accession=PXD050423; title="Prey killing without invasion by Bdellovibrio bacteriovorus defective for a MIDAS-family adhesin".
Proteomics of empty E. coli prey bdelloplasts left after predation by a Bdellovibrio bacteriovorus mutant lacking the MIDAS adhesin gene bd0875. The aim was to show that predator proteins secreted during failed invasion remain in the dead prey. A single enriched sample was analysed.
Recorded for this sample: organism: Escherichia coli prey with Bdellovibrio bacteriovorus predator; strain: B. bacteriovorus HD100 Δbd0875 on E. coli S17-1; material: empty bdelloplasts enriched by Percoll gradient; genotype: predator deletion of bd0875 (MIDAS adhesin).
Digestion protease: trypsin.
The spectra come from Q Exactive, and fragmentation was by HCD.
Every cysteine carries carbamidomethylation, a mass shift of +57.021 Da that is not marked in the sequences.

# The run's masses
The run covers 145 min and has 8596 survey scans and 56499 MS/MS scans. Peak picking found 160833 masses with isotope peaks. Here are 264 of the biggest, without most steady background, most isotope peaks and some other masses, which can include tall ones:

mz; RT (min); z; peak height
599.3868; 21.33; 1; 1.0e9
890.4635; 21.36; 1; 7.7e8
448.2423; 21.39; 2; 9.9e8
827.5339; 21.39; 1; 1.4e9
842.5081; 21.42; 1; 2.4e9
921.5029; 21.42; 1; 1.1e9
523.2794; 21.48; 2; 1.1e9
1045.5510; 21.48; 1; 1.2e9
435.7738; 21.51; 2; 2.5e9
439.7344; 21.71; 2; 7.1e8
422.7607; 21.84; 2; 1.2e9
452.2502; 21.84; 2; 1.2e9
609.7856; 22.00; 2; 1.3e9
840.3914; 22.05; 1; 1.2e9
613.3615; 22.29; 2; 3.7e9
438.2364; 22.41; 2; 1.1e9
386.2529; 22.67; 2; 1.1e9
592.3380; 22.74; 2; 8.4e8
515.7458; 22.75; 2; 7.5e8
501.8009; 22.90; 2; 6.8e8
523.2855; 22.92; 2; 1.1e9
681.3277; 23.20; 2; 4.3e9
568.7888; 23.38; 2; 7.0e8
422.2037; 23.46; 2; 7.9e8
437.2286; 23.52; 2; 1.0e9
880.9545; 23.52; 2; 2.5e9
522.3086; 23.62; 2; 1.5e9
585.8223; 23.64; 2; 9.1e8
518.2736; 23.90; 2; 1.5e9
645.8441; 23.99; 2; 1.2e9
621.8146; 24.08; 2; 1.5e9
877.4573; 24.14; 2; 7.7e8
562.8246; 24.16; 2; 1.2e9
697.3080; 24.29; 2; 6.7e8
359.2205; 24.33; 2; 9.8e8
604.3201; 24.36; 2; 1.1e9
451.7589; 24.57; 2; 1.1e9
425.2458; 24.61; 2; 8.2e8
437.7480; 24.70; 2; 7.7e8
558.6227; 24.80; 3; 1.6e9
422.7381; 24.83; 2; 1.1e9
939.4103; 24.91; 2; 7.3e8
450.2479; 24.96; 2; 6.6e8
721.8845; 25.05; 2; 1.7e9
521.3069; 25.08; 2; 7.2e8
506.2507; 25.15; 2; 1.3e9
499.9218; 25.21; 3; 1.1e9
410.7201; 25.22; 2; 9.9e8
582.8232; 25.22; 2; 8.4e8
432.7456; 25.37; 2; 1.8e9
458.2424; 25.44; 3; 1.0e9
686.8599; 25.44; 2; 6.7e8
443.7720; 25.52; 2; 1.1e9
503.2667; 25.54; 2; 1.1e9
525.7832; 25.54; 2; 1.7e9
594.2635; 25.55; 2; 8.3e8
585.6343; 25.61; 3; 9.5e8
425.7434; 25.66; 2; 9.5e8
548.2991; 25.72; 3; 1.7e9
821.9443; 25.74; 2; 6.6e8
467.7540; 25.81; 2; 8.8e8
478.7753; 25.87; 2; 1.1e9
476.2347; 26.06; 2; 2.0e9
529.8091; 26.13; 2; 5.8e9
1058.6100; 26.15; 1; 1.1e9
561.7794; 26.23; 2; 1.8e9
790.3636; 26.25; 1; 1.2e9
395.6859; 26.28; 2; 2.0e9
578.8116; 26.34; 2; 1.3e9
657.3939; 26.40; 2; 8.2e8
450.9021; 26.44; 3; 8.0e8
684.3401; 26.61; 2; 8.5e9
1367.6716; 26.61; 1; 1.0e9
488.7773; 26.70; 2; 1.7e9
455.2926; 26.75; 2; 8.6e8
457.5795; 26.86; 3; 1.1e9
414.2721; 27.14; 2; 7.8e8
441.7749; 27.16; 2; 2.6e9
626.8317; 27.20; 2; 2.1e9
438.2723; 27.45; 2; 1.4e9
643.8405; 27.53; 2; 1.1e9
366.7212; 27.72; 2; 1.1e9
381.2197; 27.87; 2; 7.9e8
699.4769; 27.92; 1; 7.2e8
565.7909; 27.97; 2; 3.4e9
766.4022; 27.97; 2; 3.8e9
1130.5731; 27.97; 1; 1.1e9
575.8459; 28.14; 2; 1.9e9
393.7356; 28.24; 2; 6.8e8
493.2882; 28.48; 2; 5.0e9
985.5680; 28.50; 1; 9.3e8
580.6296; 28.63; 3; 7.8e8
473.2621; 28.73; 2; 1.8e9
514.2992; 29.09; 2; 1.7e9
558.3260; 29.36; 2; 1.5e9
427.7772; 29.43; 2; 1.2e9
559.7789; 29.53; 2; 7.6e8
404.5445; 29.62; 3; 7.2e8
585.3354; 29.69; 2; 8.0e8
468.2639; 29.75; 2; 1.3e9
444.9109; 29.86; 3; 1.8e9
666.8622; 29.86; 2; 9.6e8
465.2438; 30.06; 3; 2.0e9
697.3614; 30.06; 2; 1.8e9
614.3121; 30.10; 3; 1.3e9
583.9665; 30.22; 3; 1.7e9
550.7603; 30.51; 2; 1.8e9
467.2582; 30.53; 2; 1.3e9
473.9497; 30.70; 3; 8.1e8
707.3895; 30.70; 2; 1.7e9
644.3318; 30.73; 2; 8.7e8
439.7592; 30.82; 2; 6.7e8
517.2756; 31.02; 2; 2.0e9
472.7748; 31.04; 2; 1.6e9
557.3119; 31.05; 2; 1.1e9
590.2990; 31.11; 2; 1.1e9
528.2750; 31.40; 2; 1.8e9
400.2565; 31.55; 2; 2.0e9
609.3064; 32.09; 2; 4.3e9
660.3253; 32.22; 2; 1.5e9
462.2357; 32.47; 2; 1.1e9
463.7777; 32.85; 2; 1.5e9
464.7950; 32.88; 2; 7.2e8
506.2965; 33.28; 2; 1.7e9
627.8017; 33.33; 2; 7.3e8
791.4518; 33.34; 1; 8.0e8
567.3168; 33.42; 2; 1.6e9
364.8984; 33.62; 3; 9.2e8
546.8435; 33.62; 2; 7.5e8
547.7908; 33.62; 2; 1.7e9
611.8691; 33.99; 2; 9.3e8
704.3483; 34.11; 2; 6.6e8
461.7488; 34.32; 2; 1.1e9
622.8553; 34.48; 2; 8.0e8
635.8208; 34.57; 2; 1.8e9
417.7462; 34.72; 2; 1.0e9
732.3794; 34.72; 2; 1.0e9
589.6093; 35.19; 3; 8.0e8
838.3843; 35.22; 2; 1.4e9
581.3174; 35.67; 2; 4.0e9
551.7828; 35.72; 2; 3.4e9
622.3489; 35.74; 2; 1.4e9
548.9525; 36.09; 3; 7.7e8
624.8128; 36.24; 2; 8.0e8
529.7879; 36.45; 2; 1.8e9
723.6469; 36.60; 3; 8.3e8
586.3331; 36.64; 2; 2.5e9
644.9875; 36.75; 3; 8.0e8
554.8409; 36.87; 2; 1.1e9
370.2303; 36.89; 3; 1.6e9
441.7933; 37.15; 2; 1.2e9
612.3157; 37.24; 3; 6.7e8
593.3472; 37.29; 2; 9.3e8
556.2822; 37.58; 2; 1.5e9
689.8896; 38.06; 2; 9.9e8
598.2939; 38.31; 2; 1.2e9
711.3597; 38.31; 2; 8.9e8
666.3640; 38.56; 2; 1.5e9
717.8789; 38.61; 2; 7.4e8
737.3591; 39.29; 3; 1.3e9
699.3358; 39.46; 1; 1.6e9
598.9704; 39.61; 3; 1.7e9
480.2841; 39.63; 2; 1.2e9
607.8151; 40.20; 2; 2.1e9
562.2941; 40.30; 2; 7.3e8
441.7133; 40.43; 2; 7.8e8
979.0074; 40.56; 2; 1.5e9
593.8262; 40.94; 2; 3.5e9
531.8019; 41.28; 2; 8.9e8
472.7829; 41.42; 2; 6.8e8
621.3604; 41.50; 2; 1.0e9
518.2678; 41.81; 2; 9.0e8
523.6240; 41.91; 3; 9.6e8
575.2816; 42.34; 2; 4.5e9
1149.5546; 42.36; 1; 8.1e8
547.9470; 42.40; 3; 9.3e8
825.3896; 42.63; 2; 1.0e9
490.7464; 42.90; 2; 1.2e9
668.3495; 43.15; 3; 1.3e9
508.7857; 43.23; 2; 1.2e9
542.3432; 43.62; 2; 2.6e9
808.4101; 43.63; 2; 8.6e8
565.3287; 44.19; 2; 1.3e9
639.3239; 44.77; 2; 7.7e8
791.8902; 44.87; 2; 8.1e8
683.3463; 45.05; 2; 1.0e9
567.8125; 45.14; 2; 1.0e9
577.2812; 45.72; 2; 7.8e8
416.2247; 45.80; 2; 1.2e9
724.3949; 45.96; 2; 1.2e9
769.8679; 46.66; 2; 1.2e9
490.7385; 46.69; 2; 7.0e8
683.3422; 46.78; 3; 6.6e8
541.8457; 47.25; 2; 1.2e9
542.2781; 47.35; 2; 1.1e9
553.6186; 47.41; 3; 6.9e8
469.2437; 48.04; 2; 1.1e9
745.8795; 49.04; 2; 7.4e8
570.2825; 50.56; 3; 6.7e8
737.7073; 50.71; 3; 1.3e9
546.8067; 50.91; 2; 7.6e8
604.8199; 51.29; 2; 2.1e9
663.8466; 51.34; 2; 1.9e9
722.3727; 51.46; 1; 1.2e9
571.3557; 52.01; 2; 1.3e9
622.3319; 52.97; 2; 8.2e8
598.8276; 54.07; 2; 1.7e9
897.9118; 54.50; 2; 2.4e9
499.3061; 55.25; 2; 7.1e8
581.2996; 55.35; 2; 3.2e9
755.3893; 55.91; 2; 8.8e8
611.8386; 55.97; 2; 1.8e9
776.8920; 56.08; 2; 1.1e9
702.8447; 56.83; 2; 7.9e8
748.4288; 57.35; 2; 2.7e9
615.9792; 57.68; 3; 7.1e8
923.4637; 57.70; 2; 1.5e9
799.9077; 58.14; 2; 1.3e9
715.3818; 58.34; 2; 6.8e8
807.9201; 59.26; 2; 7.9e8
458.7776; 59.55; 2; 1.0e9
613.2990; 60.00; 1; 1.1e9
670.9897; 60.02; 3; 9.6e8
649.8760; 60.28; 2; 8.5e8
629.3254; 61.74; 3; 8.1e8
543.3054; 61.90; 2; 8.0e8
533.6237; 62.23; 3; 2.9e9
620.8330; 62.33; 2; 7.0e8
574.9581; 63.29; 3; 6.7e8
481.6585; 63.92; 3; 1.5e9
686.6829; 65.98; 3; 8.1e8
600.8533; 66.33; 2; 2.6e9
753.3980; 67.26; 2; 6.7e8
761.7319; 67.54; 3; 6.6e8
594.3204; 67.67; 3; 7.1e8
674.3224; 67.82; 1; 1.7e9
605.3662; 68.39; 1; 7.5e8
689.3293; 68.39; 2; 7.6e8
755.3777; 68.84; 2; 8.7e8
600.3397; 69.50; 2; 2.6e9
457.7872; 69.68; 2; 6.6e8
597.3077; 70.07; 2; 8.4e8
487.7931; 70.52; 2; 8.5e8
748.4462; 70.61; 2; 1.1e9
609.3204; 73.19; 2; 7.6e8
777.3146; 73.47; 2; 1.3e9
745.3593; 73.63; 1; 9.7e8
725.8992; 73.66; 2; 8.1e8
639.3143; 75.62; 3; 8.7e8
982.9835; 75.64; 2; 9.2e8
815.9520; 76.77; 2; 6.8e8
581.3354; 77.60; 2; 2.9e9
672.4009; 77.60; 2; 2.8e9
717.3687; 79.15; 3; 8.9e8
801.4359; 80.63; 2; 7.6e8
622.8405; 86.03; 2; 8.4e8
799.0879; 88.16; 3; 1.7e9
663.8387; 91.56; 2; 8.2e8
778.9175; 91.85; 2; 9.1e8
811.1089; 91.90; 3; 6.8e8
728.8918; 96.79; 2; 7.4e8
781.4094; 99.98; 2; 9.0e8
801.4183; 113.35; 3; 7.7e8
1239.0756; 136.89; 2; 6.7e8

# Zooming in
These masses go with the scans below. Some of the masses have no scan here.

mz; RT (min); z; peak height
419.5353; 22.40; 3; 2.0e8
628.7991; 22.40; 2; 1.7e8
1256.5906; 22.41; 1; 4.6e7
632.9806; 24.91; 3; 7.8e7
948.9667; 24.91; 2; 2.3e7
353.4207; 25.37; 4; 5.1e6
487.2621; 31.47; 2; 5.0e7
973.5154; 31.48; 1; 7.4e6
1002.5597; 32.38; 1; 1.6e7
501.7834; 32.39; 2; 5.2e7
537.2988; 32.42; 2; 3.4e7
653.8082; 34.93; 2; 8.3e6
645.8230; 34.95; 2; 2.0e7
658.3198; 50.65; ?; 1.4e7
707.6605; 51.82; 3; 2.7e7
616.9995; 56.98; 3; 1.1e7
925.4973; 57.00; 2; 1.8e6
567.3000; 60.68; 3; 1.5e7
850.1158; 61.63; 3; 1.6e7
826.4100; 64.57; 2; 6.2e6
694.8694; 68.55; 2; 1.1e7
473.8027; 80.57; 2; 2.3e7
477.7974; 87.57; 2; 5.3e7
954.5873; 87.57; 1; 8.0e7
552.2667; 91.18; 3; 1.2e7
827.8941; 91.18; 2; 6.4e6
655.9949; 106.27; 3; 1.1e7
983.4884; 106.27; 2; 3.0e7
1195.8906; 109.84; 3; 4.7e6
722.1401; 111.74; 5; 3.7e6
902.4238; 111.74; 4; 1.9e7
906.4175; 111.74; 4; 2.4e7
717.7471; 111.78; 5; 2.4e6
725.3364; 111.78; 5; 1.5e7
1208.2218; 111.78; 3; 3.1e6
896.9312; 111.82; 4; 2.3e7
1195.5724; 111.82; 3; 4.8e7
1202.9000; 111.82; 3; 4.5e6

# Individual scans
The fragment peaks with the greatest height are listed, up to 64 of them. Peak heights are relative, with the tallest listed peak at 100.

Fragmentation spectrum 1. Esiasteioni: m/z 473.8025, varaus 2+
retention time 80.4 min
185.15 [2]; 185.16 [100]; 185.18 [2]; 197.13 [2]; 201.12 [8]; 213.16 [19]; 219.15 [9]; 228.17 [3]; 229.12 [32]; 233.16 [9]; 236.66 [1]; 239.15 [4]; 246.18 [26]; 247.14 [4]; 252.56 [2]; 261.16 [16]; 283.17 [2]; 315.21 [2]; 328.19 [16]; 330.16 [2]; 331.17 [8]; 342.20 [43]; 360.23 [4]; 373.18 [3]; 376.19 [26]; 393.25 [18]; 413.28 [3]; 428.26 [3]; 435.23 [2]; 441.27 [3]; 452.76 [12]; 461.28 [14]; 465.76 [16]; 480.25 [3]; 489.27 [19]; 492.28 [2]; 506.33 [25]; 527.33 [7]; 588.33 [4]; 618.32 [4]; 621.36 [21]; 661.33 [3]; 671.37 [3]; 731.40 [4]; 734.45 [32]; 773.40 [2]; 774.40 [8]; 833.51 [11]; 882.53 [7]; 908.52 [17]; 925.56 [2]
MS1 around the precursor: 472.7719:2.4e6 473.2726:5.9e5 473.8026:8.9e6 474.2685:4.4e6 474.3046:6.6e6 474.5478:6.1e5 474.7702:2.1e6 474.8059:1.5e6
Interpreted peaks:
246.18 y_2
393.25 y_3
506.33 y_4
621.36 y_5
734.45 y_6
833.51 y_7
213.16 b_2
441.27 b_4
228.17 y_2-H2O
185.16 a_2
413.28 a_4
201.12 int ID-CO
219.15 int FV-CO
229.12 int ID
233.16 int LF-CO
247.14 int FV
261.16 int LF
328.19 int VID
342.20 int IDL
360.23 int LFV
376.19 int DLF
489.27 int IDLF
Rank 1: LVIDLFVK - secure, 99%

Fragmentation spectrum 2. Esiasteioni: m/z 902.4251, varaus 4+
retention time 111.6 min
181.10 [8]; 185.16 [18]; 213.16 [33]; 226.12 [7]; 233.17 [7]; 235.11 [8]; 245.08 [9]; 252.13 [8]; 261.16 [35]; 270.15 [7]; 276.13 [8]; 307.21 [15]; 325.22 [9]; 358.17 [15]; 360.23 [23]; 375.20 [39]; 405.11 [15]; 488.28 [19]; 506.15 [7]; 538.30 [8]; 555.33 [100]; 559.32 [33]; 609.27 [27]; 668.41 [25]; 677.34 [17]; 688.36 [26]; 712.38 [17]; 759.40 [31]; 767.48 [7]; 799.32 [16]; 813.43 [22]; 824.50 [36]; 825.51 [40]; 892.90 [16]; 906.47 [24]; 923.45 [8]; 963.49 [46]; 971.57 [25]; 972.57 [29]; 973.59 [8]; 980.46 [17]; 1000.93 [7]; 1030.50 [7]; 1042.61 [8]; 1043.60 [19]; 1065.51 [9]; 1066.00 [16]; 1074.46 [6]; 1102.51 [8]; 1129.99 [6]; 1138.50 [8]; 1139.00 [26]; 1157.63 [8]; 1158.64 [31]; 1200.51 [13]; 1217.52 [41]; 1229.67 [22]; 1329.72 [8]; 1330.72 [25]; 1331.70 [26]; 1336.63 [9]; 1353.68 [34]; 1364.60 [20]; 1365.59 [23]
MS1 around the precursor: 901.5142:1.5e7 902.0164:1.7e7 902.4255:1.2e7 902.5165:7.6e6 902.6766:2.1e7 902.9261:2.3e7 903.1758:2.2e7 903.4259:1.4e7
Interpreted peaks:
261.16 y_2
375.20 y_3
488.28 y_4
559.32 y_5
688.36 y_6
759.40 y_7
906.47 y_8
963.49 y_9
1331.70 y_13
980.46 y_18 2+
1065.51 y_20 2+
325.22 b_3
712.38 b_6
813.43 b_7
1102.51 b_9
1217.52 b_10
609.27 b_10 2+
1364.60 b_11
892.90 b_15 2+
1000.93 b_17 2+
1074.46 b_18 2+
1138.50 b_19 2+
358.17 y_3-NH3
307.21 b_3-H2O
1200.51 b_10-NH3
1129.99 b_19-NH3 2+
226.12 int QP
235.11 int SF
245.08 int ED
252.13 int PTA-H2O
270.15 int PTA
276.13 int FQ
405.11 int CED
506.15 int TCED
1066.00 y_20 2+ iso1
1365.59 b_11 iso1
Rank 1: KPVNSWTCEDFLAVDESFQPTAVGFAEALNNK with a sodium ion in place of a proton (+21.982 Da); the site is not settled - probable, 90%

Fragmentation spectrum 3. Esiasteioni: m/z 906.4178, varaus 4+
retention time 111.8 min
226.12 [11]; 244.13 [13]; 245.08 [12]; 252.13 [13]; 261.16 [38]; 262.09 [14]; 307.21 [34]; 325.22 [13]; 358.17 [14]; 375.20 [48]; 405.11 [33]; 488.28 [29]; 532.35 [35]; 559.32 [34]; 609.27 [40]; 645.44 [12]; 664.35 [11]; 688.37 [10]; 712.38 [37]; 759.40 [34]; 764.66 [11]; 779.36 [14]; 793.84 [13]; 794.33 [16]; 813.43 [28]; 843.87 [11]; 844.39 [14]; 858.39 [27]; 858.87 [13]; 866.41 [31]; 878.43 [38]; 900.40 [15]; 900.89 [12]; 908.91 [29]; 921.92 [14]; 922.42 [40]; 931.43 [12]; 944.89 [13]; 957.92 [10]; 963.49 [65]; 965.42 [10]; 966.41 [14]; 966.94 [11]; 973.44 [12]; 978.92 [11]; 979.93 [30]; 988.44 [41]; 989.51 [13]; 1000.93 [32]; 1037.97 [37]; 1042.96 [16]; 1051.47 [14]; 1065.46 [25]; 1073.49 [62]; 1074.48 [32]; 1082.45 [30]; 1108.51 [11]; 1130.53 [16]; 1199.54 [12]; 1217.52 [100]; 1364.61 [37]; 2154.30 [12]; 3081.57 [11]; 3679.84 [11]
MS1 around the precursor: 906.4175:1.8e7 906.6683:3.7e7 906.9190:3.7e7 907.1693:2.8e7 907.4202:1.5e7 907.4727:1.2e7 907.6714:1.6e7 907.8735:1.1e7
Relative to scan 2, the neutral mass is about 15.97 Da heavier. The peaks in common include that scan's b_11, y_2, y_3, y_4, y_5, y_6, y_7 and y_9. Shifted by that mass, divided by the ion's charge: scan 2's b_15 2+ to 900.89, b_18 2+ to 1082.45, y_18 2+ to 988.44, y_20 2+ to 1073.49.
Interpreted peaks:
261.16 y_2
375.20 y_3
488.28 y_4
559.32 y_5
688.37 y_6
759.40 y_7
963.49 y_9
988.44 y_18 2+
1037.97 y_19 2+
1073.49 y_20 2+
325.22 b_3
712.38 b_6
813.43 b_7
973.44 b_8
1217.52 b_10
609.27 b_10 2+
1364.61 b_11
900.89 b_15 2+
965.42 b_16 2+
1082.45 b_18 2+
244.13 y_2-NH3
358.17 y_3-NH3
979.93 y_18-NH3 2+
307.21 b_3-H2O
1199.54 b_10-H2O
226.12 int QP
245.08 int ED
262.09 int TC
405.11 int CED
Rank 1: KPVNSWTCEDFLAVDESFQPTAVGFAEALNNK with a calcium ion in place of two protons (+37.947 Da) (unlocalised) - probable, 90%

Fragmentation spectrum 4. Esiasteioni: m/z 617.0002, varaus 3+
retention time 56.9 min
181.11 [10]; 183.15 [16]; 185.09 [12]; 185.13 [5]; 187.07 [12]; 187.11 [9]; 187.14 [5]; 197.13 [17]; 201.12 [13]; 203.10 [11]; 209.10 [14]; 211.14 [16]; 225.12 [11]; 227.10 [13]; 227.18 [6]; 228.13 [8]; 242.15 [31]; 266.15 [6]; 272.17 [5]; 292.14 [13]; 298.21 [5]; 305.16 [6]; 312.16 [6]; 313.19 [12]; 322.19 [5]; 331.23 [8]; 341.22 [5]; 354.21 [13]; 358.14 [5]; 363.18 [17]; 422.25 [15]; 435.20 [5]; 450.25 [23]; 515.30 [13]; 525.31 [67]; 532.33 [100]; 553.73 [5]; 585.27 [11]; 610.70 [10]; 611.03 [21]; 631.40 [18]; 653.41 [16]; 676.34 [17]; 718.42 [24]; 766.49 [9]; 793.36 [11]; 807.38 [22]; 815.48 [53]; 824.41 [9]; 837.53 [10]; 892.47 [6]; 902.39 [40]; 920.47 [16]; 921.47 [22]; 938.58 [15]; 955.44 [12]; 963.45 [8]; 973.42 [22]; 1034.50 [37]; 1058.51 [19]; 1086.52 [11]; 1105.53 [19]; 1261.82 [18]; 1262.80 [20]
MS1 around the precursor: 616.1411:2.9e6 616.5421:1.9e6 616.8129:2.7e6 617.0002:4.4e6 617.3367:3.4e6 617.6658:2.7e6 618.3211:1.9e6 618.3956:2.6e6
Interpreted peaks:
322.19 y_2
532.33 y_4
631.40 y_5
718.42 y_6
815.48 y_7
242.15 b_2
313.19 b_3
450.25 b_4
676.34 b_6
807.38 b_7
920.47 b_8
1034.50 b_9
305.16 y_2-NH3
515.30 y_4-NH3
225.12 b_2-NH3
422.25 a_4
892.47 a_8
358.14 int PEM
435.20 int AHPE
585.27 int PEMLN
Rank 1: LQAHPEMLNPSVPLFR - secure, 99%

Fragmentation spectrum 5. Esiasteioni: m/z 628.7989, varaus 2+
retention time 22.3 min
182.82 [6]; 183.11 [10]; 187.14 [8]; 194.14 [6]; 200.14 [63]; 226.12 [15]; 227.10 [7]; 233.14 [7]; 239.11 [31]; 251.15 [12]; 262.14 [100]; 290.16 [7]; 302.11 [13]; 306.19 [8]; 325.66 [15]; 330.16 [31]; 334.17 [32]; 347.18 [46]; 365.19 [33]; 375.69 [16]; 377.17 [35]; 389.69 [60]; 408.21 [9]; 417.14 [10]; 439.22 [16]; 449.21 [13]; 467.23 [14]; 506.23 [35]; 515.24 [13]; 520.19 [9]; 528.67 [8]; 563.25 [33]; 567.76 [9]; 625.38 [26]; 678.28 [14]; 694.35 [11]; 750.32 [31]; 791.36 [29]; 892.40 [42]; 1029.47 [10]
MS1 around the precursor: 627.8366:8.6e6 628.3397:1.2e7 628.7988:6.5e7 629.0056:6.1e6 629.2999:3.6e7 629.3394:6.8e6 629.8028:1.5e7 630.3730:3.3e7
Interpreted peaks:
262.14 y_2
377.17 y_3
563.25 y_4
678.28 y_5
791.36 y_6
892.40 y_7
1029.47 y_8
515.24 y_8 2+
365.19 b_3
694.35 b_6
506.23 y_8-H2O 2+
347.18 b_3-H2O
449.21 b_4-NH3
200.14 a_2
239.11 int HT
251.15 int IH
302.11 int DW
417.14 int DWD
467.23 int HTLD
Rank 1: NIHTLDWDDK - secure, 99%

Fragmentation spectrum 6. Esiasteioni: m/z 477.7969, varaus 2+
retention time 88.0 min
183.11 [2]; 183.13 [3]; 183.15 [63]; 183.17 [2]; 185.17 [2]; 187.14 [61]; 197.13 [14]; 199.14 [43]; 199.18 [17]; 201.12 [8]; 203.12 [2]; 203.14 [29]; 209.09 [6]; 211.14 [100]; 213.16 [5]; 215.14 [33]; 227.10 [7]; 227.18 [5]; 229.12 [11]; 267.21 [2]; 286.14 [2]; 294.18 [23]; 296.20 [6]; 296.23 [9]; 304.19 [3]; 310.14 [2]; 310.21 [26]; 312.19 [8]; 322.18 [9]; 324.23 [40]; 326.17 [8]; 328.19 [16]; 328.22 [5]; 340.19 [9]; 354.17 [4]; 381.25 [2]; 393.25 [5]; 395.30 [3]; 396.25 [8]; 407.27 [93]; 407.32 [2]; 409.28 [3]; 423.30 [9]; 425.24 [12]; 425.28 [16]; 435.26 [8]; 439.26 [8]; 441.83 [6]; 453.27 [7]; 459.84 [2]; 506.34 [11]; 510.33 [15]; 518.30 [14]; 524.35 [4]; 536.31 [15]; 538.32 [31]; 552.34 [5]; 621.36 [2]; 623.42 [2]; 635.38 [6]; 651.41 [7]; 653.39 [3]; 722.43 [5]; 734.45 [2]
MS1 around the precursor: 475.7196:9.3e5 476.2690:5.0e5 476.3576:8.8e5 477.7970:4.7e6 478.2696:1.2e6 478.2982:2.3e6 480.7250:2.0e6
Interpreted peaks:
203.14 y_2
304.19 y_3
199.14 b_2
328.19 b_3
425.24 b_4
538.32 b_5
651.41 b_6
734.45 b_7-H2O
510.33 a_5
623.42 a_6
Rank 1: VVEPLITLA - secure, 99%

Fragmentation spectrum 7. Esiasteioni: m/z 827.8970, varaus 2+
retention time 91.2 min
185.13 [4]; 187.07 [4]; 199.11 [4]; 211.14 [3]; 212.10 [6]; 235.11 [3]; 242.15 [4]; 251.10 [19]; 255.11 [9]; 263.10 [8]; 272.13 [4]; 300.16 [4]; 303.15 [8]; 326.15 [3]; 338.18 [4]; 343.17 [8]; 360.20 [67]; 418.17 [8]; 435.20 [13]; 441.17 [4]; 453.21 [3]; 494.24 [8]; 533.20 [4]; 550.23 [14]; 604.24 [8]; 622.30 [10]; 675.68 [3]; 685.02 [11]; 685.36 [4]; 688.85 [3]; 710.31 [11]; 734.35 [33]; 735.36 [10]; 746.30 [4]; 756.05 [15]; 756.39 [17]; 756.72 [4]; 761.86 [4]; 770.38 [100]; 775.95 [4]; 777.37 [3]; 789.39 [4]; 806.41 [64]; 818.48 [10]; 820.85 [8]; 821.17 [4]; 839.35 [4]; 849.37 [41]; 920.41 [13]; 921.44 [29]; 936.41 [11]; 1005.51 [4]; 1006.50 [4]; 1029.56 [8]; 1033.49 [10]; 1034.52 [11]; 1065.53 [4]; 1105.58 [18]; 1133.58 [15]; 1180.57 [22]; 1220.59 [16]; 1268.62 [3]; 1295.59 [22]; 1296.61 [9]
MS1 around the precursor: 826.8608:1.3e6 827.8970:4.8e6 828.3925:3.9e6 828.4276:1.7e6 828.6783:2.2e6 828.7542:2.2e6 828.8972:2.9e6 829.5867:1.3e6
Interpreted peaks:
360.20 y_3
622.30 y_5
806.41 y_7
921.44 y_8
1034.52 y_9
1220.59 y_11
688.85 y_12 2+
770.38 y_13 2+
435.20 b_3
550.23 b_4
734.35 b_6
849.37 b_7
920.41 b_8
1033.49 b_9
1180.57 b_10
1295.59 b_11
343.17 y_3-NH3
789.39 y_7-NH3
761.86 y_13-NH3 2+
418.17 b_3-NH3
533.20 b_4-NH3
604.24 b_5-NH3
251.10 a_2
1005.51 a_9
185.13 int AI
187.07 int DA
235.11 int FD-CO
263.10 int FD
300.16 int DAI
Rank 1: DYRDAIDALFDANR - secure, 99%

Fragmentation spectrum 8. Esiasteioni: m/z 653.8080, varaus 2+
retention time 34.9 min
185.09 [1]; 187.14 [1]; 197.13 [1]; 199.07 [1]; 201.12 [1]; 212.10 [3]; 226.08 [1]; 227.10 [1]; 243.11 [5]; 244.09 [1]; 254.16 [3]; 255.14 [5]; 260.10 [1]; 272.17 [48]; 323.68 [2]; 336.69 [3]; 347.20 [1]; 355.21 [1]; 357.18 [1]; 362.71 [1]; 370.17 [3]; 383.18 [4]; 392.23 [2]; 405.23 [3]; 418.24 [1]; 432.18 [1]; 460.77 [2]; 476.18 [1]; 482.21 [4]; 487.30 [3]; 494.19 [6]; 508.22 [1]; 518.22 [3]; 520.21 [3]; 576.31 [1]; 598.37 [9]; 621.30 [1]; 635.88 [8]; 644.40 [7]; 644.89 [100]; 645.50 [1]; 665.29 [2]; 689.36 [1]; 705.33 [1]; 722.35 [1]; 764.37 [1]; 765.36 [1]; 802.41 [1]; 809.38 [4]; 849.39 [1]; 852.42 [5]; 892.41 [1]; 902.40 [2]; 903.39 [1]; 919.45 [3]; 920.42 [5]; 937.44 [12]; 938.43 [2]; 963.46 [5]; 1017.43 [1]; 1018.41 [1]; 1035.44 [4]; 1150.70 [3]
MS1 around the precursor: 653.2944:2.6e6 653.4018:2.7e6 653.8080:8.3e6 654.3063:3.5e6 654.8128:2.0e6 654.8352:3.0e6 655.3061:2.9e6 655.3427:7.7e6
Interpreted peaks: nothing assigned
Rank 1: no reliable match

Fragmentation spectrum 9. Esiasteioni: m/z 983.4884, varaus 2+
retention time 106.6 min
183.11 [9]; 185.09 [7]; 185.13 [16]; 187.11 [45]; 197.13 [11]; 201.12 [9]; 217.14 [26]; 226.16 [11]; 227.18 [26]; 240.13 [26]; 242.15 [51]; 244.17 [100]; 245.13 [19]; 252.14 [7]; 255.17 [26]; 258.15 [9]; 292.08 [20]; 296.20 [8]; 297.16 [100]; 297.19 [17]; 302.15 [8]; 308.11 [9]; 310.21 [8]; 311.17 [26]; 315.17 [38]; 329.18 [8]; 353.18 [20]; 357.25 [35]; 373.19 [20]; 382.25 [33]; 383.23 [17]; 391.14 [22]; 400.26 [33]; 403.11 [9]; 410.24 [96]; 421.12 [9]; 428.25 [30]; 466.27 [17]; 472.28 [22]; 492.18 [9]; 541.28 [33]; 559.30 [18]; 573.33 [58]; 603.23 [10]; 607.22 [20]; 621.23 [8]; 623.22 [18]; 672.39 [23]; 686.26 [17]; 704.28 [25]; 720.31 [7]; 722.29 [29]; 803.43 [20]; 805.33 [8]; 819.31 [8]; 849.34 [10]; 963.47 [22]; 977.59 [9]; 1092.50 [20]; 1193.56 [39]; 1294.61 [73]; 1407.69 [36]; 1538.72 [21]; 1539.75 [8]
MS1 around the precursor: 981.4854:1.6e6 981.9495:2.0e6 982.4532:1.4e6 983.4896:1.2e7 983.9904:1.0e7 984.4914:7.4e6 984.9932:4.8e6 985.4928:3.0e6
Interpreted peaks:
244.17 y_2
357.25 y_3
472.28 y_4
573.33 y_5
672.39 y_6
803.43 y_7
963.47 y_8
1092.50 y_9
1193.56 y_10
1407.69 y_12
1538.72 y_13
187.11 b_2
258.15 b_3
315.17 b_4
428.25 b_5
559.30 b_6
226.16 y_2-H2O
240.13 b_3-H2O
297.16 b_4-H2O
410.24 b_5-H2O
541.28 b_6-H2O
400.26 a_5
183.11 int VT-H2O
201.12 int VT
217.14 int LM-CO
242.15 int AGL
245.13 int LM
292.08 int CM
302.15 int GLM
373.19 int AGLM
403.11 int ECM-H2O
421.12 int ECM
Rank 1: SVAGLMITTECMVTDLPK - secure, 99%

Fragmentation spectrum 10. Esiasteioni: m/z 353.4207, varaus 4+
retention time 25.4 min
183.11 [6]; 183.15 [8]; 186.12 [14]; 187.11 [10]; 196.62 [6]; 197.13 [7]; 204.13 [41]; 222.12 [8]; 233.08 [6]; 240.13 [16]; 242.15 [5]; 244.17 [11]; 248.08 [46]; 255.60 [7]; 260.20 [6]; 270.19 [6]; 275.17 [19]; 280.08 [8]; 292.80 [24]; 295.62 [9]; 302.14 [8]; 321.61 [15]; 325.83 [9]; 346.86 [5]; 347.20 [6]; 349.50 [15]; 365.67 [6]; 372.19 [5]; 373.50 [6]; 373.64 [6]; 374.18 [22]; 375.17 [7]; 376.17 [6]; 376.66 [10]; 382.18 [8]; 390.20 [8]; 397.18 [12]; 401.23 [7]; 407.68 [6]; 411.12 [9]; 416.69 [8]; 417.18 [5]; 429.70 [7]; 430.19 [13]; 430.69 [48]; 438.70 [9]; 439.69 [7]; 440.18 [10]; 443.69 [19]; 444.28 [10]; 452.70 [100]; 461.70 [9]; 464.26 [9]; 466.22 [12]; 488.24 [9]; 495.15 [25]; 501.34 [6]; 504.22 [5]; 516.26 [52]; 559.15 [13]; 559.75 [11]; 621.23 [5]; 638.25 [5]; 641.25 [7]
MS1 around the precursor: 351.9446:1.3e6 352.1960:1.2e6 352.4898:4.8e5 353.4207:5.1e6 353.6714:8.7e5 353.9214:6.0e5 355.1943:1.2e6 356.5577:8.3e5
Interpreted peaks:
204.13 y_2
275.17 y_3
390.20 y_4
461.70 b_7 2+
186.12 y_2-H2O
187.11 y_2-NH3
372.19 y_4-H2O
638.25 y_6-H2O
376.17 y_7-H2O 2+
376.66 y_7-NH3 2+
240.13 b_2-H2O
452.70 b_7-H2O 2+
559.75 b_9-H2O 2+
Rank 1: EKPTWLEVDAGK plus a calcium ion in place of two protons (+37.947 Da), site not determined - uncertain, 40%

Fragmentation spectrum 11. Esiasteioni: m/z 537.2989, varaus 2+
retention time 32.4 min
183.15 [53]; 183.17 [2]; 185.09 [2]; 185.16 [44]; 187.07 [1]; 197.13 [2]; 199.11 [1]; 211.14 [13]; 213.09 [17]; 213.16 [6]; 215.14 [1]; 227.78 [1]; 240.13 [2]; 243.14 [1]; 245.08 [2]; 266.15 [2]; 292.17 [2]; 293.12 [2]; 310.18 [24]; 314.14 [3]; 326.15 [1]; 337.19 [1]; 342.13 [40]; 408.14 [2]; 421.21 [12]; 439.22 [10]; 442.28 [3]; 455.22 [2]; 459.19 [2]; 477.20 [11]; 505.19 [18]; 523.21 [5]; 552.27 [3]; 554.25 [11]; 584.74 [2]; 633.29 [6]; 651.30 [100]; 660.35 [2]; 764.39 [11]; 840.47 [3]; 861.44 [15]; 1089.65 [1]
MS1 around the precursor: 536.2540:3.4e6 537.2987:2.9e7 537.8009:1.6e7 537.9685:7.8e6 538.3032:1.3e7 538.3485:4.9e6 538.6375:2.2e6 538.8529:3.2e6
Interpreted peaks:
310.18 y_2
439.22 y_3
554.25 y_4
651.30 y_5
326.15 y_5 2+
764.39 y_6
861.44 y_7
213.16 b_2
292.17 y_2-H2O
421.21 y_3-H2O
633.29 y_5-H2O
185.16 a_2
183.15 int IP-CO
185.09 int PD-CO
211.14 int IP
213.09 int PD
245.08 int DE
293.12 int EY
342.13 int PDE
408.14 int DEY
455.22 int LPDE
505.19 int PDEY
552.27 int PLPDE
Rank 1: VIPLPDEYK - secure, 99%

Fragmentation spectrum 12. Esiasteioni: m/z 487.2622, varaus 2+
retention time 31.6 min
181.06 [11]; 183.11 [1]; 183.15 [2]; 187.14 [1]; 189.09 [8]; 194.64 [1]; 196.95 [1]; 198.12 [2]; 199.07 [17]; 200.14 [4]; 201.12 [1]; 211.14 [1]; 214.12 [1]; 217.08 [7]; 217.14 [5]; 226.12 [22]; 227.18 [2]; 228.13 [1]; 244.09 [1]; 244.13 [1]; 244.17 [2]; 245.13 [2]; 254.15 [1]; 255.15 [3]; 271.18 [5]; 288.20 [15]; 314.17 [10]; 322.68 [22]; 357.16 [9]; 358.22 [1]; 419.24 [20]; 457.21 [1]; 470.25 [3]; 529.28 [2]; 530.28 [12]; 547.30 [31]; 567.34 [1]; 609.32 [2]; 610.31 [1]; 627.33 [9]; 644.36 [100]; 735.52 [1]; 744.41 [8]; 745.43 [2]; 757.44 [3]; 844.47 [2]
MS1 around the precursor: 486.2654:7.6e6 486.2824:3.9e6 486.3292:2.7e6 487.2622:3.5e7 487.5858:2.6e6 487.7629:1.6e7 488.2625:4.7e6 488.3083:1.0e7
Interpreted peaks:
288.20 y_2
419.24 y_3
547.30 y_4
644.36 y_5
322.68 y_5 2+
757.44 y_6
844.47 y_7
217.08 b_2
271.18 y_2-NH3
530.28 y_4-NH3
627.33 y_5-NH3
314.17 y_5-NH3 2+
199.07 b_2-H2O
189.09 a_2
183.11 int SL-H2O
183.15 int LP-CO
198.12 int PQ-CO
201.12 int SL
211.14 int LP
217.14 int ML-CO
226.12 int PQ
245.13 int ML
357.16 int PQM
470.25 int LPQM
Rank 1: ESLPQMLR - secure, 99%

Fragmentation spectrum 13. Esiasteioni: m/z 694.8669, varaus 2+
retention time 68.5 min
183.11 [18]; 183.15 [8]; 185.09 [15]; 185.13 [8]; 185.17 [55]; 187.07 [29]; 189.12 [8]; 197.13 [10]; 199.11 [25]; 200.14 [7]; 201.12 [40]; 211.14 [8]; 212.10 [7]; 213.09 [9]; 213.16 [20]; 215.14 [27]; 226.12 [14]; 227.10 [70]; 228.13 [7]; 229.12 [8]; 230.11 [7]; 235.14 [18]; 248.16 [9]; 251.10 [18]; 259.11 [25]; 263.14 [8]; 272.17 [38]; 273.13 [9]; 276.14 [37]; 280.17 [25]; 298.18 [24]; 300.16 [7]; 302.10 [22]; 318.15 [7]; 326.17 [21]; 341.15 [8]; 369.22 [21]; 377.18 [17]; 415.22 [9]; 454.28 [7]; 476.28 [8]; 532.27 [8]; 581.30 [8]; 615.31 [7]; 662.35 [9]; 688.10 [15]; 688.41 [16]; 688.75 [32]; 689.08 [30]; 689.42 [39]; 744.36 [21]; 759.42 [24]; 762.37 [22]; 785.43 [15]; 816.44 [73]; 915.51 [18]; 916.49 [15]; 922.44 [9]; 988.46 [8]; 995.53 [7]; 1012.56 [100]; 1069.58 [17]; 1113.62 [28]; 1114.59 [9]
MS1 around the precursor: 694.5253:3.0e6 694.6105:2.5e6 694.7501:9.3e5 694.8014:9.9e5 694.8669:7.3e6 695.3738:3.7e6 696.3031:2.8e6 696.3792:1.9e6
Interpreted peaks:
476.28 y_4
662.35 y_5
759.42 y_6
816.44 y_7
915.51 y_8
1012.56 y_9
1113.62 y_10
276.14 b_2
377.18 b_3
995.53 y_9-NH3
259.11 b_2-NH3
280.17 int TPV-H2O
298.18 int TPV
Rank 1: FQTPVGPWSLTR - probable, 90%

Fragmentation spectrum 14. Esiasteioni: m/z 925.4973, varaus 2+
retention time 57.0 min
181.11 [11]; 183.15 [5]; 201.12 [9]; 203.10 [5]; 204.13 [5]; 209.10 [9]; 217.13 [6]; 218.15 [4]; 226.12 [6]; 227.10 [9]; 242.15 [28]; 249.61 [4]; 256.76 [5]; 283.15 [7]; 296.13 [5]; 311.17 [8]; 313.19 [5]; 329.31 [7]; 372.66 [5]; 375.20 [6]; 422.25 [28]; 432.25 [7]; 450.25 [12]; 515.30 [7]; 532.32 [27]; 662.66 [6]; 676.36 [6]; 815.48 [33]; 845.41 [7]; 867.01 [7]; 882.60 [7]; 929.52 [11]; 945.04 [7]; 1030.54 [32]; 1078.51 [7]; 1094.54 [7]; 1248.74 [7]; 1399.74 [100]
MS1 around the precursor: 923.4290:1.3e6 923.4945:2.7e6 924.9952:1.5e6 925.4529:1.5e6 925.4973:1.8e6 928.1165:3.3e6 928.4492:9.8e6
Interpreted peaks:
532.32 y_4
815.48 y_7
929.52 y_8
1399.74 y_12
242.15 b_2
313.19 b_3
450.25 b_4
515.30 y_4-NH3
422.25 a_4
181.11 int AH-CO
209.10 int AH
227.10 int PE
Rank 1: LQAHPEMLNPSVPLFR isolated at M+1 - probable, 90%

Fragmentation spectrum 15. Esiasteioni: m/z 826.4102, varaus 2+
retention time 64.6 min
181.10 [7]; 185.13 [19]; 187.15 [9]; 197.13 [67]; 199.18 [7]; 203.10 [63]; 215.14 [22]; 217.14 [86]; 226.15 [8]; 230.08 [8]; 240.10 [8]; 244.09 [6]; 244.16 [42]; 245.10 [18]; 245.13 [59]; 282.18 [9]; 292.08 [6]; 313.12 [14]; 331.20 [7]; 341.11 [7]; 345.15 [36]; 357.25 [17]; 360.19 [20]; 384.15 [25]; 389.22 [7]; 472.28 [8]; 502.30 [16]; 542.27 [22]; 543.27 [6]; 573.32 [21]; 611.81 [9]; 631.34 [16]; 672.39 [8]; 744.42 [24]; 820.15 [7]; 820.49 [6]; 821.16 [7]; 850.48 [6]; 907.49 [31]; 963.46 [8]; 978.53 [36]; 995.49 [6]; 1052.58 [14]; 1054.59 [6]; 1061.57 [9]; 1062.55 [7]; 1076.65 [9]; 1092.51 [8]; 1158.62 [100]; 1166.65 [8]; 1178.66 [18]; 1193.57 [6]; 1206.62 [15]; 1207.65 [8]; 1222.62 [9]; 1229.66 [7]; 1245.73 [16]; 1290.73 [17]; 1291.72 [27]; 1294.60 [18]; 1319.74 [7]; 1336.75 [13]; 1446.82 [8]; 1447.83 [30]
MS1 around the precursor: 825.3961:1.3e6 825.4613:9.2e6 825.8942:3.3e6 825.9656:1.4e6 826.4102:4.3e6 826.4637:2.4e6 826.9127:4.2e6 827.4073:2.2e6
Relative to scan 9, this peptide measures about 314.16 Da lighter. The peaks in common include that scan's y_2, y_3, y_4, y_5, y_6, y_8, y_9 and y_10. Shifted by that mass: scan 9's b_6 to 245.13 (b_2 here).
Interpreted peaks:
244.16 y_2
357.25 y_3
472.28 y_4
573.32 y_5
672.39 y_6
963.46 y_8
1092.51 y_9
1193.57 y_10
1294.60 y_11
245.13 b_2
226.15 y_2-H2O
217.14 a_2
Rank 1: LMITTECMVTDLPK - secure, 99%

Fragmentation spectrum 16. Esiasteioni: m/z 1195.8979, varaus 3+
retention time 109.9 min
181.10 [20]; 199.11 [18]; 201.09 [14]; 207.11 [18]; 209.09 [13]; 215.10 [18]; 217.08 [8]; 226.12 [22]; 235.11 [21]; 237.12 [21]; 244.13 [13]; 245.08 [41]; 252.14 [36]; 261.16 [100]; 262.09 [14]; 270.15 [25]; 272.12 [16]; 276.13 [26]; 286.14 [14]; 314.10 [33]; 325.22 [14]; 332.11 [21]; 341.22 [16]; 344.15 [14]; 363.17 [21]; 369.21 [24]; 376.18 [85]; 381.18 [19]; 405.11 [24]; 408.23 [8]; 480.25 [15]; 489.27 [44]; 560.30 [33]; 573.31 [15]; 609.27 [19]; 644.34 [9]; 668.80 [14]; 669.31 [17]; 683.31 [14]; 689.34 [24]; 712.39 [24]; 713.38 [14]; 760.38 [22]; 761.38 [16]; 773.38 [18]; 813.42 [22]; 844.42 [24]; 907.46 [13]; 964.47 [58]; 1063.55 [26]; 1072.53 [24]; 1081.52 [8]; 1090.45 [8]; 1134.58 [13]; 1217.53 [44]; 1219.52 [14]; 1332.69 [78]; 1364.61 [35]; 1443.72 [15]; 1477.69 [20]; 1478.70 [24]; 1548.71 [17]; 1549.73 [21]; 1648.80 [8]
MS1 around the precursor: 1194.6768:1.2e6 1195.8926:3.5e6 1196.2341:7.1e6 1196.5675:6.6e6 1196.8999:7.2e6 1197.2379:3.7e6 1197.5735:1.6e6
Compared with scan 2, the neutral mass is about 21.00 Da lighter. The peaks in common include that scan's b_3, b_6, b_7, b_10, b_10 2+, b_11 and y_2.
Interpreted peaks:
261.16 y_2
376.18 y_3
489.27 y_4
560.30 y_5
689.34 y_6
760.38 y_7
907.46 y_8
964.47 y_9
1063.55 y_10
1134.58 y_11
1332.69 y_13
325.22 b_3
712.39 b_6
813.42 b_7
1217.53 b_10
609.27 b_10 2+
1364.61 b_11
1477.69 b_12
1548.71 b_13
244.13 y_2-NH3
1443.72 y_14-NH3
181.10 int PT-H2O
199.11 int PT
201.09 int AE
207.11 int SF-CO
215.10 int VD
217.08 int ES
226.12 int QP
235.11 int SF
245.08 int ED
252.14 int PTA-H2O
262.09 int TC
270.15 int PTA
272.12 int AEA
276.13 int FQ
286.14 int AVD
314.10 int DES-H2O
332.11 int DES
344.15 int VDE
363.17 int SFQ
369.21 int PTAV
405.11 int CED
573.31 int PTAVGF
Rank 1: KPVNSWTCEDFLAVDESFQPTAVGFAEALN[Deamidated]NK - secure, 98%

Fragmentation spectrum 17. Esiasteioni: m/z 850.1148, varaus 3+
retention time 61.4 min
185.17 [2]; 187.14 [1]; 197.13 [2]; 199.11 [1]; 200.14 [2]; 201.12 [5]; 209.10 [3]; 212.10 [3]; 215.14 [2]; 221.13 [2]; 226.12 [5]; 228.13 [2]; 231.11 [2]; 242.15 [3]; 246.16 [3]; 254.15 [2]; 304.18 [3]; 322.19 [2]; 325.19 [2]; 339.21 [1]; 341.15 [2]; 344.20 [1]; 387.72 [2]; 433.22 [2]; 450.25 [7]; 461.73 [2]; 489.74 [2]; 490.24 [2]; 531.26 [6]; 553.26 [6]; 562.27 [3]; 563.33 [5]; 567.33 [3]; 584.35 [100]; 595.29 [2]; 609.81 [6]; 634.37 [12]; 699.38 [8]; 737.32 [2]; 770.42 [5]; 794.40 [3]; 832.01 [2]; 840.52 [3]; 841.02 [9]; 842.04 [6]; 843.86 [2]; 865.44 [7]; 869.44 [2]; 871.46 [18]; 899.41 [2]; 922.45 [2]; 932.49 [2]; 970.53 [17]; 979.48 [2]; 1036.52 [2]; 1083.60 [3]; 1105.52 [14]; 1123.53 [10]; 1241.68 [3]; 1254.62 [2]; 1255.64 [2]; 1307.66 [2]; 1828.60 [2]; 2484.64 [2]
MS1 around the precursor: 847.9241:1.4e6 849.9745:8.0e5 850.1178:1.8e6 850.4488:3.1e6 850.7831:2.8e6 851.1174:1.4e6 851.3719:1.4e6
Interpreted peaks:
246.16 y_2
584.35 y_5
699.38 y_6
770.42 y_7
871.46 y_8
970.53 y_9
1241.68 y_12
209.10 b_2
322.19 b_3
450.25 b_4
563.33 b_5
634.37 b_6
794.40 b_7
865.44 b_8
433.22 b_8 2+
922.45 b_9
461.73 b_9 2+
979.48 b_10
490.24 b_10 2+
1123.53 b_12
562.27 b_12 2+
1307.66 b_14
567.33 y_5-NH3
304.18 b_3-H2O
1105.52 b_12-H2O
553.26 b_12-H2O 2+
609.81 b_13-H2O 2+
187.14 int TL-CO
197.13 int TL-H2O
201.12 int SL
215.14 int TL
226.12 int PQ
242.15 int LQ
341.15 int DPQ
Rank 1: HALQLACAGGGSLAGTLVTADPQIAR - secure, 99%

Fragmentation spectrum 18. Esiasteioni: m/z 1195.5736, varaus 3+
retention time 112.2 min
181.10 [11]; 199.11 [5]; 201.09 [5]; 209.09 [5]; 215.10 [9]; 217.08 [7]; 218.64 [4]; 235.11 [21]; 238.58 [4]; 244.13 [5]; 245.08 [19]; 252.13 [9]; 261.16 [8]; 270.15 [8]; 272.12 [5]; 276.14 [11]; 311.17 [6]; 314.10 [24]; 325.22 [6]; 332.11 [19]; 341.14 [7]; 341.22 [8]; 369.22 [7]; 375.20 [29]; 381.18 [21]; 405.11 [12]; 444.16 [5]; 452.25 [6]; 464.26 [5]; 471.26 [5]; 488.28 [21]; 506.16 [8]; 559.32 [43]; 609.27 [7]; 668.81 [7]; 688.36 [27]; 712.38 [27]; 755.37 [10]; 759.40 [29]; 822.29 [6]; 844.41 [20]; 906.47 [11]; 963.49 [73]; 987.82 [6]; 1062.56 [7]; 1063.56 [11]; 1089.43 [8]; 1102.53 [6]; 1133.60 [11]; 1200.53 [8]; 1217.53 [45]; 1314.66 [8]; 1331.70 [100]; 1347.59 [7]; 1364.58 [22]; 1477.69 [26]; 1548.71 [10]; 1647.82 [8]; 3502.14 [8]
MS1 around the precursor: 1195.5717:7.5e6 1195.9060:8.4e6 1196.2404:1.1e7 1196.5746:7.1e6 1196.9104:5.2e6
Against scan 16, the neutral mass is about 0.97 Da lighter. Shared peaks include that scan's b_3, b_6, b_10, b_10 2+, b_11, b_12, b_13 and y_2. Shifted by that mass: that scan's y_4 to 488.28, y_5 to 559.32, y_6 to 688.36, y_7 to 759.40, y_8 to 906.47.
Interpreted peaks:
261.16 y_2
375.20 y_3
488.28 y_4
559.32 y_5
688.36 y_6
759.40 y_7
906.47 y_8
963.49 y_9
1062.56 y_10
1133.60 y_11
1331.70 y_13
325.22 b_3
712.38 b_6
1217.53 b_10
609.27 b_10 2+
1364.58 b_11
1477.69 b_12
1548.71 b_13
244.13 y_2-NH3
471.26 y_4-NH3
1314.66 y_13-NH3
1102.53 y_21-NH3 2+
1347.59 b_11-NH3
181.10 int PT-H2O
199.11 int PT
201.09 int AE
215.10 int VD
217.08 int ES
235.11 int SF
245.08 int ED
252.13 int PTA-H2O
270.15 int PTA
272.12 int AEA
276.14 int FQ
311.17 int PVN
314.10 int DES-H2O
332.11 int DES
369.22 int PTAV
405.11 int CED
506.16 int TCED
Rank 1: KPVNSWTCEDFLAVDESFQPTAVGFAEALNNK - secure, 99%

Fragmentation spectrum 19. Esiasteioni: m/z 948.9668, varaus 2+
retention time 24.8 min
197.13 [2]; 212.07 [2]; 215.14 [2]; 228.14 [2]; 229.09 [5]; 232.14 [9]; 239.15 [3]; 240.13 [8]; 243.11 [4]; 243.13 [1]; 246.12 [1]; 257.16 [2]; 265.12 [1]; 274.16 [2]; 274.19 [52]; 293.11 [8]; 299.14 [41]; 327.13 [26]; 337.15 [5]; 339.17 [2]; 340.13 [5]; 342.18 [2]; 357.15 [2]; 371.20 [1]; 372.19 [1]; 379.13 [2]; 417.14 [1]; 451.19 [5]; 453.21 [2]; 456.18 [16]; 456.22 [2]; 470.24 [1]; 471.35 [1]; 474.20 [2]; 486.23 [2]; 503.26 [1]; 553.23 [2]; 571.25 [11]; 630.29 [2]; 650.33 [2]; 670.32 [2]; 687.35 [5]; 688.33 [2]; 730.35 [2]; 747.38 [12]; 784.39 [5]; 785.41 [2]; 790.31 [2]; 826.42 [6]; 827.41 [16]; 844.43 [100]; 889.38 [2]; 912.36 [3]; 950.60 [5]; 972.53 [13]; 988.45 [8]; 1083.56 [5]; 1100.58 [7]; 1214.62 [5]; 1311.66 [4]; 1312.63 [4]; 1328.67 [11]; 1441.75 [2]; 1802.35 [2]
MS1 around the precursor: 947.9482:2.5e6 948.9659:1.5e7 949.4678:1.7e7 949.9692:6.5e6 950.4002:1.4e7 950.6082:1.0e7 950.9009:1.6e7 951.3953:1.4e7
Interpreted peaks:
274.19 y_2
503.26 y_4
650.33 y_5
747.38 y_6
844.43 y_7
972.53 y_8
1100.58 y_9
1214.62 y_10
1328.67 y_11
1441.75 y_12
327.13 b_2
456.18 b_3
257.16 y_2-NH3
371.20 y_3-H2O
372.19 y_3-NH3
486.23 y_4-NH3
730.35 y_6-NH3
826.42 y_7-H2O
827.41 y_7-NH3
1083.56 y_9-NH3
1311.66 y_11-NH3
299.14 a_2
215.14 int EI-CO
228.14 int IN
229.09 int NN
243.11 int NQ
243.13 int EI
265.12 int YE-CO
293.11 int YE
342.18 int INN
357.15 int NNQ
456.22 int PPFN
470.24 int INNQ
474.20 int PFND
571.25 int PPFND
670.32 int PPFNDV
Rank 1: YYEINNQKPPFNDVR - secure, 99%

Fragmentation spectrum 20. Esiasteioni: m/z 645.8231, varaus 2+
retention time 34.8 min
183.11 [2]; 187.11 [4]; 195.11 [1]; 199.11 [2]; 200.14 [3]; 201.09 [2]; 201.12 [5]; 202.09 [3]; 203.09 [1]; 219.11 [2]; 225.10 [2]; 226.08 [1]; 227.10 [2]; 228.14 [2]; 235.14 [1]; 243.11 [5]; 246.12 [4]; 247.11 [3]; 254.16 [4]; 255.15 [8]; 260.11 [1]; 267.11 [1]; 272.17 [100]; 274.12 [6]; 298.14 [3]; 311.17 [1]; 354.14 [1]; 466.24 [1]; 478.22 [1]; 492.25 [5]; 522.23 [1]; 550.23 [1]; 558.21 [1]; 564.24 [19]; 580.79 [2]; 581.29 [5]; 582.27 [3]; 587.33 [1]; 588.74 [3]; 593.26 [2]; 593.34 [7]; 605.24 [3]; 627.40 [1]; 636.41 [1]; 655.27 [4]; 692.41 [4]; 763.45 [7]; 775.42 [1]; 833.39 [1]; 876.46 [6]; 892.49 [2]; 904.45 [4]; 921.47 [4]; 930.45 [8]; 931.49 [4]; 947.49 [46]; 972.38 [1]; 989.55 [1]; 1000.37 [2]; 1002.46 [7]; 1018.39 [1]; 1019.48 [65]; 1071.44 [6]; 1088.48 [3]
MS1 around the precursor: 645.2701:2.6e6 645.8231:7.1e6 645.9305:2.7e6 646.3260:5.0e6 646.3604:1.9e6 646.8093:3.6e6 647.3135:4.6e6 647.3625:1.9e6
Interpreted peaks: nothing assigned
Rank 1: no confident match

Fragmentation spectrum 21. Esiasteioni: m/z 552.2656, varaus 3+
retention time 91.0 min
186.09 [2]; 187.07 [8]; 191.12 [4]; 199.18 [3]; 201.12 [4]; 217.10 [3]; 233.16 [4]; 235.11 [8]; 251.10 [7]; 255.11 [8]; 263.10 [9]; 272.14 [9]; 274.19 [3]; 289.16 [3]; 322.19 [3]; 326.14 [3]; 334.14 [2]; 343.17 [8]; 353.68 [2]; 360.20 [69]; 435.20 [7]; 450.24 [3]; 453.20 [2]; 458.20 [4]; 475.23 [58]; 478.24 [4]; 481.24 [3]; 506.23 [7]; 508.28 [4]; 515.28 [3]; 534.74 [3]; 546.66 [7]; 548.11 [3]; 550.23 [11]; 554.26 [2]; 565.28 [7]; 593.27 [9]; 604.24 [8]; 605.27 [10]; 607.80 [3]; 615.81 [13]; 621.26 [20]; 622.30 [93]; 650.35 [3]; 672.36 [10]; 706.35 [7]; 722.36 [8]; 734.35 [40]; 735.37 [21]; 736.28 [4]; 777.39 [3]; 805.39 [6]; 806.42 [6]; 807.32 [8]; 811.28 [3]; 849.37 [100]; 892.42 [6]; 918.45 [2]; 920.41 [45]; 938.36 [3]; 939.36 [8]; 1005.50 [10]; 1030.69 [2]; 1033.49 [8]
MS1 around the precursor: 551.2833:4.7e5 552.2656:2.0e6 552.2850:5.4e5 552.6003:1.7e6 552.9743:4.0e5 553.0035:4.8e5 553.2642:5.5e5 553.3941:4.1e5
The same neutral mass as scan 7, in a different charge state and at about the same time. Shared peaks include scan 7's b_4, b_6, b_7, b_8, b_9, y_3, y_5 and y_7.
Interpreted peaks:
289.16 y_2
360.20 y_3
475.23 y_4
622.30 y_5
806.42 y_7
435.20 b_3
550.23 b_4
621.26 b_5
734.35 b_6
849.37 b_7
920.41 b_8
1033.49 b_9
272.14 y_2-NH3
343.17 y_3-NH3
458.20 y_4-NH3
605.27 y_5-NH3
604.24 b_5-NH3
251.10 a_2
593.27 a_5
706.35 a_6
1005.50 a_9
186.09 int AN
187.07 int DA
235.11 int FD-CO
263.10 int FD
334.14 int FDA
506.23 int YRDA
Rank 1: DYRDAIDALFDANR - secure, 99%

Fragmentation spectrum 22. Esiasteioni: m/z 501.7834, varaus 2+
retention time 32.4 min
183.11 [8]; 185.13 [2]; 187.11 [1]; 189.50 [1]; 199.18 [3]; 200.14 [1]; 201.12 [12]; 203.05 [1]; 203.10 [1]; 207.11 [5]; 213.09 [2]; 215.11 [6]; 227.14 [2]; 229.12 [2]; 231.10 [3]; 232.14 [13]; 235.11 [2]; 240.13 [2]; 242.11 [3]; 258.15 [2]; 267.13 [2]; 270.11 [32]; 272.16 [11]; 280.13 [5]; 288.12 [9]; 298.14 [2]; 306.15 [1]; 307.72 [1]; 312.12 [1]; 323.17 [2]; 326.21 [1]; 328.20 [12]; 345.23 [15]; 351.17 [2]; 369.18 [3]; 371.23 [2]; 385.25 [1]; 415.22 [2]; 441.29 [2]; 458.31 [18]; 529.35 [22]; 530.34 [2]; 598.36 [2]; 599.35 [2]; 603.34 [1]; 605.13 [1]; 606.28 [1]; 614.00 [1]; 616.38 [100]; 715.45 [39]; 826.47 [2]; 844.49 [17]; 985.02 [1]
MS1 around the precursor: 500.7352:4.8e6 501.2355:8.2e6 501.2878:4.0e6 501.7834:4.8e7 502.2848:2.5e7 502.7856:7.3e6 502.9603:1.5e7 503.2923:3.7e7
Interpreted peaks:
232.14 y_2
345.23 y_3
458.31 y_4
529.35 y_5
616.38 y_6
715.45 y_7
844.49 y_8
288.12 b_3
215.11 y_2-NH3
328.20 y_3-NH3
441.29 y_4-NH3
598.36 y_6-H2O
599.35 y_6-NH3
270.11 b_3-H2O
369.18 b_4-H2O
185.13 int AL
187.11 int VS
201.12 int EV-CO
203.10 int TE-CO
213.09 int TE-H2O
229.12 int EV
231.10 int TE
240.13 int VSA-H2O
258.15 int VSA
272.16 int SAL
371.23 int VSAL
385.25 int SALL
Rank 1: GTEVSALLGR - secure, 99%

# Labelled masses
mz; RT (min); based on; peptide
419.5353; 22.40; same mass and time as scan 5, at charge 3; NIHTLDWDDK
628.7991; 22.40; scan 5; NIHTLDWDDK
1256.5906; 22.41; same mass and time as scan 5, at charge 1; NIHTLDWDDK
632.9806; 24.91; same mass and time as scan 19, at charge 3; YYEINNQKPPFNDVR
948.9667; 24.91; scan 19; YYEINNQKPPFNDVR
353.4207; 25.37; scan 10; EKPTWLEVDAGK with a calcium ion in place of two protons (+37.947 Da); the site is not settled (only a guess)
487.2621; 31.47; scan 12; ESLPQMLR
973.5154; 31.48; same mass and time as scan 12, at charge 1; ESLPQMLR
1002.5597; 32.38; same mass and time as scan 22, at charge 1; GTEVSALLGR
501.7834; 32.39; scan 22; GTEVSALLGR
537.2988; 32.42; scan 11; VIPLPDEYK
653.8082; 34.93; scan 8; unknown
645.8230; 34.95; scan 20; unknown
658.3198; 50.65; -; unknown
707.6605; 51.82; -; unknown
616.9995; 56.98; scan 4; LQAHPEMLNPSVPLFR
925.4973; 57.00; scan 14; LQAHPEMLNPSVPLFR isolated at M+1
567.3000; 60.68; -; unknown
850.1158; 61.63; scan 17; HALQLACAGGGSLAGTLVTADPQIAR
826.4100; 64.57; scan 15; LMITTECMVTDLPK
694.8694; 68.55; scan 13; FQTPVGPWSLTR
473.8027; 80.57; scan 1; LVIDLFVK
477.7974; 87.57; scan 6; VVEPLITLA
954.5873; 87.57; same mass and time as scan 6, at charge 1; VVEPLITLA
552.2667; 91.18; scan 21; DYRDAIDALFDANR
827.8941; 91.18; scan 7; DYRDAIDALFDANR
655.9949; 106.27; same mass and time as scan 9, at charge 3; SVAGLMITTECMVTDLPK
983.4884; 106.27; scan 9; SVAGLMITTECMVTDLPK
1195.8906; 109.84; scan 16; KPVNSWTCEDFLAVDESFQPTAVGFAEALN[Deamidated]NK
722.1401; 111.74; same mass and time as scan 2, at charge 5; KPVNSWTCEDFLAVDESFQPTAVGFAEALNNK and a sodium ion in place of a proton (+21.982 Da), position not fixed by the fragments
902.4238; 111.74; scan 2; KPVNSWTCEDFLAVDESFQPTAVGFAEALNNK plus a sodium ion in place of a proton (+21.982 Da), site not determined
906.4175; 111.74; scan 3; KPVNSWTCEDFLAVDESFQPTAVGFAEALNNK and a calcium ion in place of two protons (+37.947 Da), position not fixed by the fragments
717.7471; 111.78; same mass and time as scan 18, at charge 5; KPVNSWTCEDFLAVDESFQPTAVGFAEALNNK
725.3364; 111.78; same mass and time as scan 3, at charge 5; KPVNSWTCEDFLAVDESFQPTAVGFAEALNNK with a calcium ion in place of two protons (+37.947 Da); the site is not settled
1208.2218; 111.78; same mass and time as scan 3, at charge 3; KPVNSWTCEDFLAVDESFQPTAVGFAEALNNK, carrying a calcium ion in place of two protons (+37.947 Da) at an undetermined site
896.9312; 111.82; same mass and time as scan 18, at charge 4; KPVNSWTCEDFLAVDESFQPTAVGFAEALNNK
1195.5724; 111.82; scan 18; KPVNSWTCEDFLAVDESFQPTAVGFAEALNNK
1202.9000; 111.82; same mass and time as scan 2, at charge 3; KPVNSWTCEDFLAVDESFQPTAVGFAEALNNK with a sodium ion in place of a proton (+21.982 Da); the site is not settled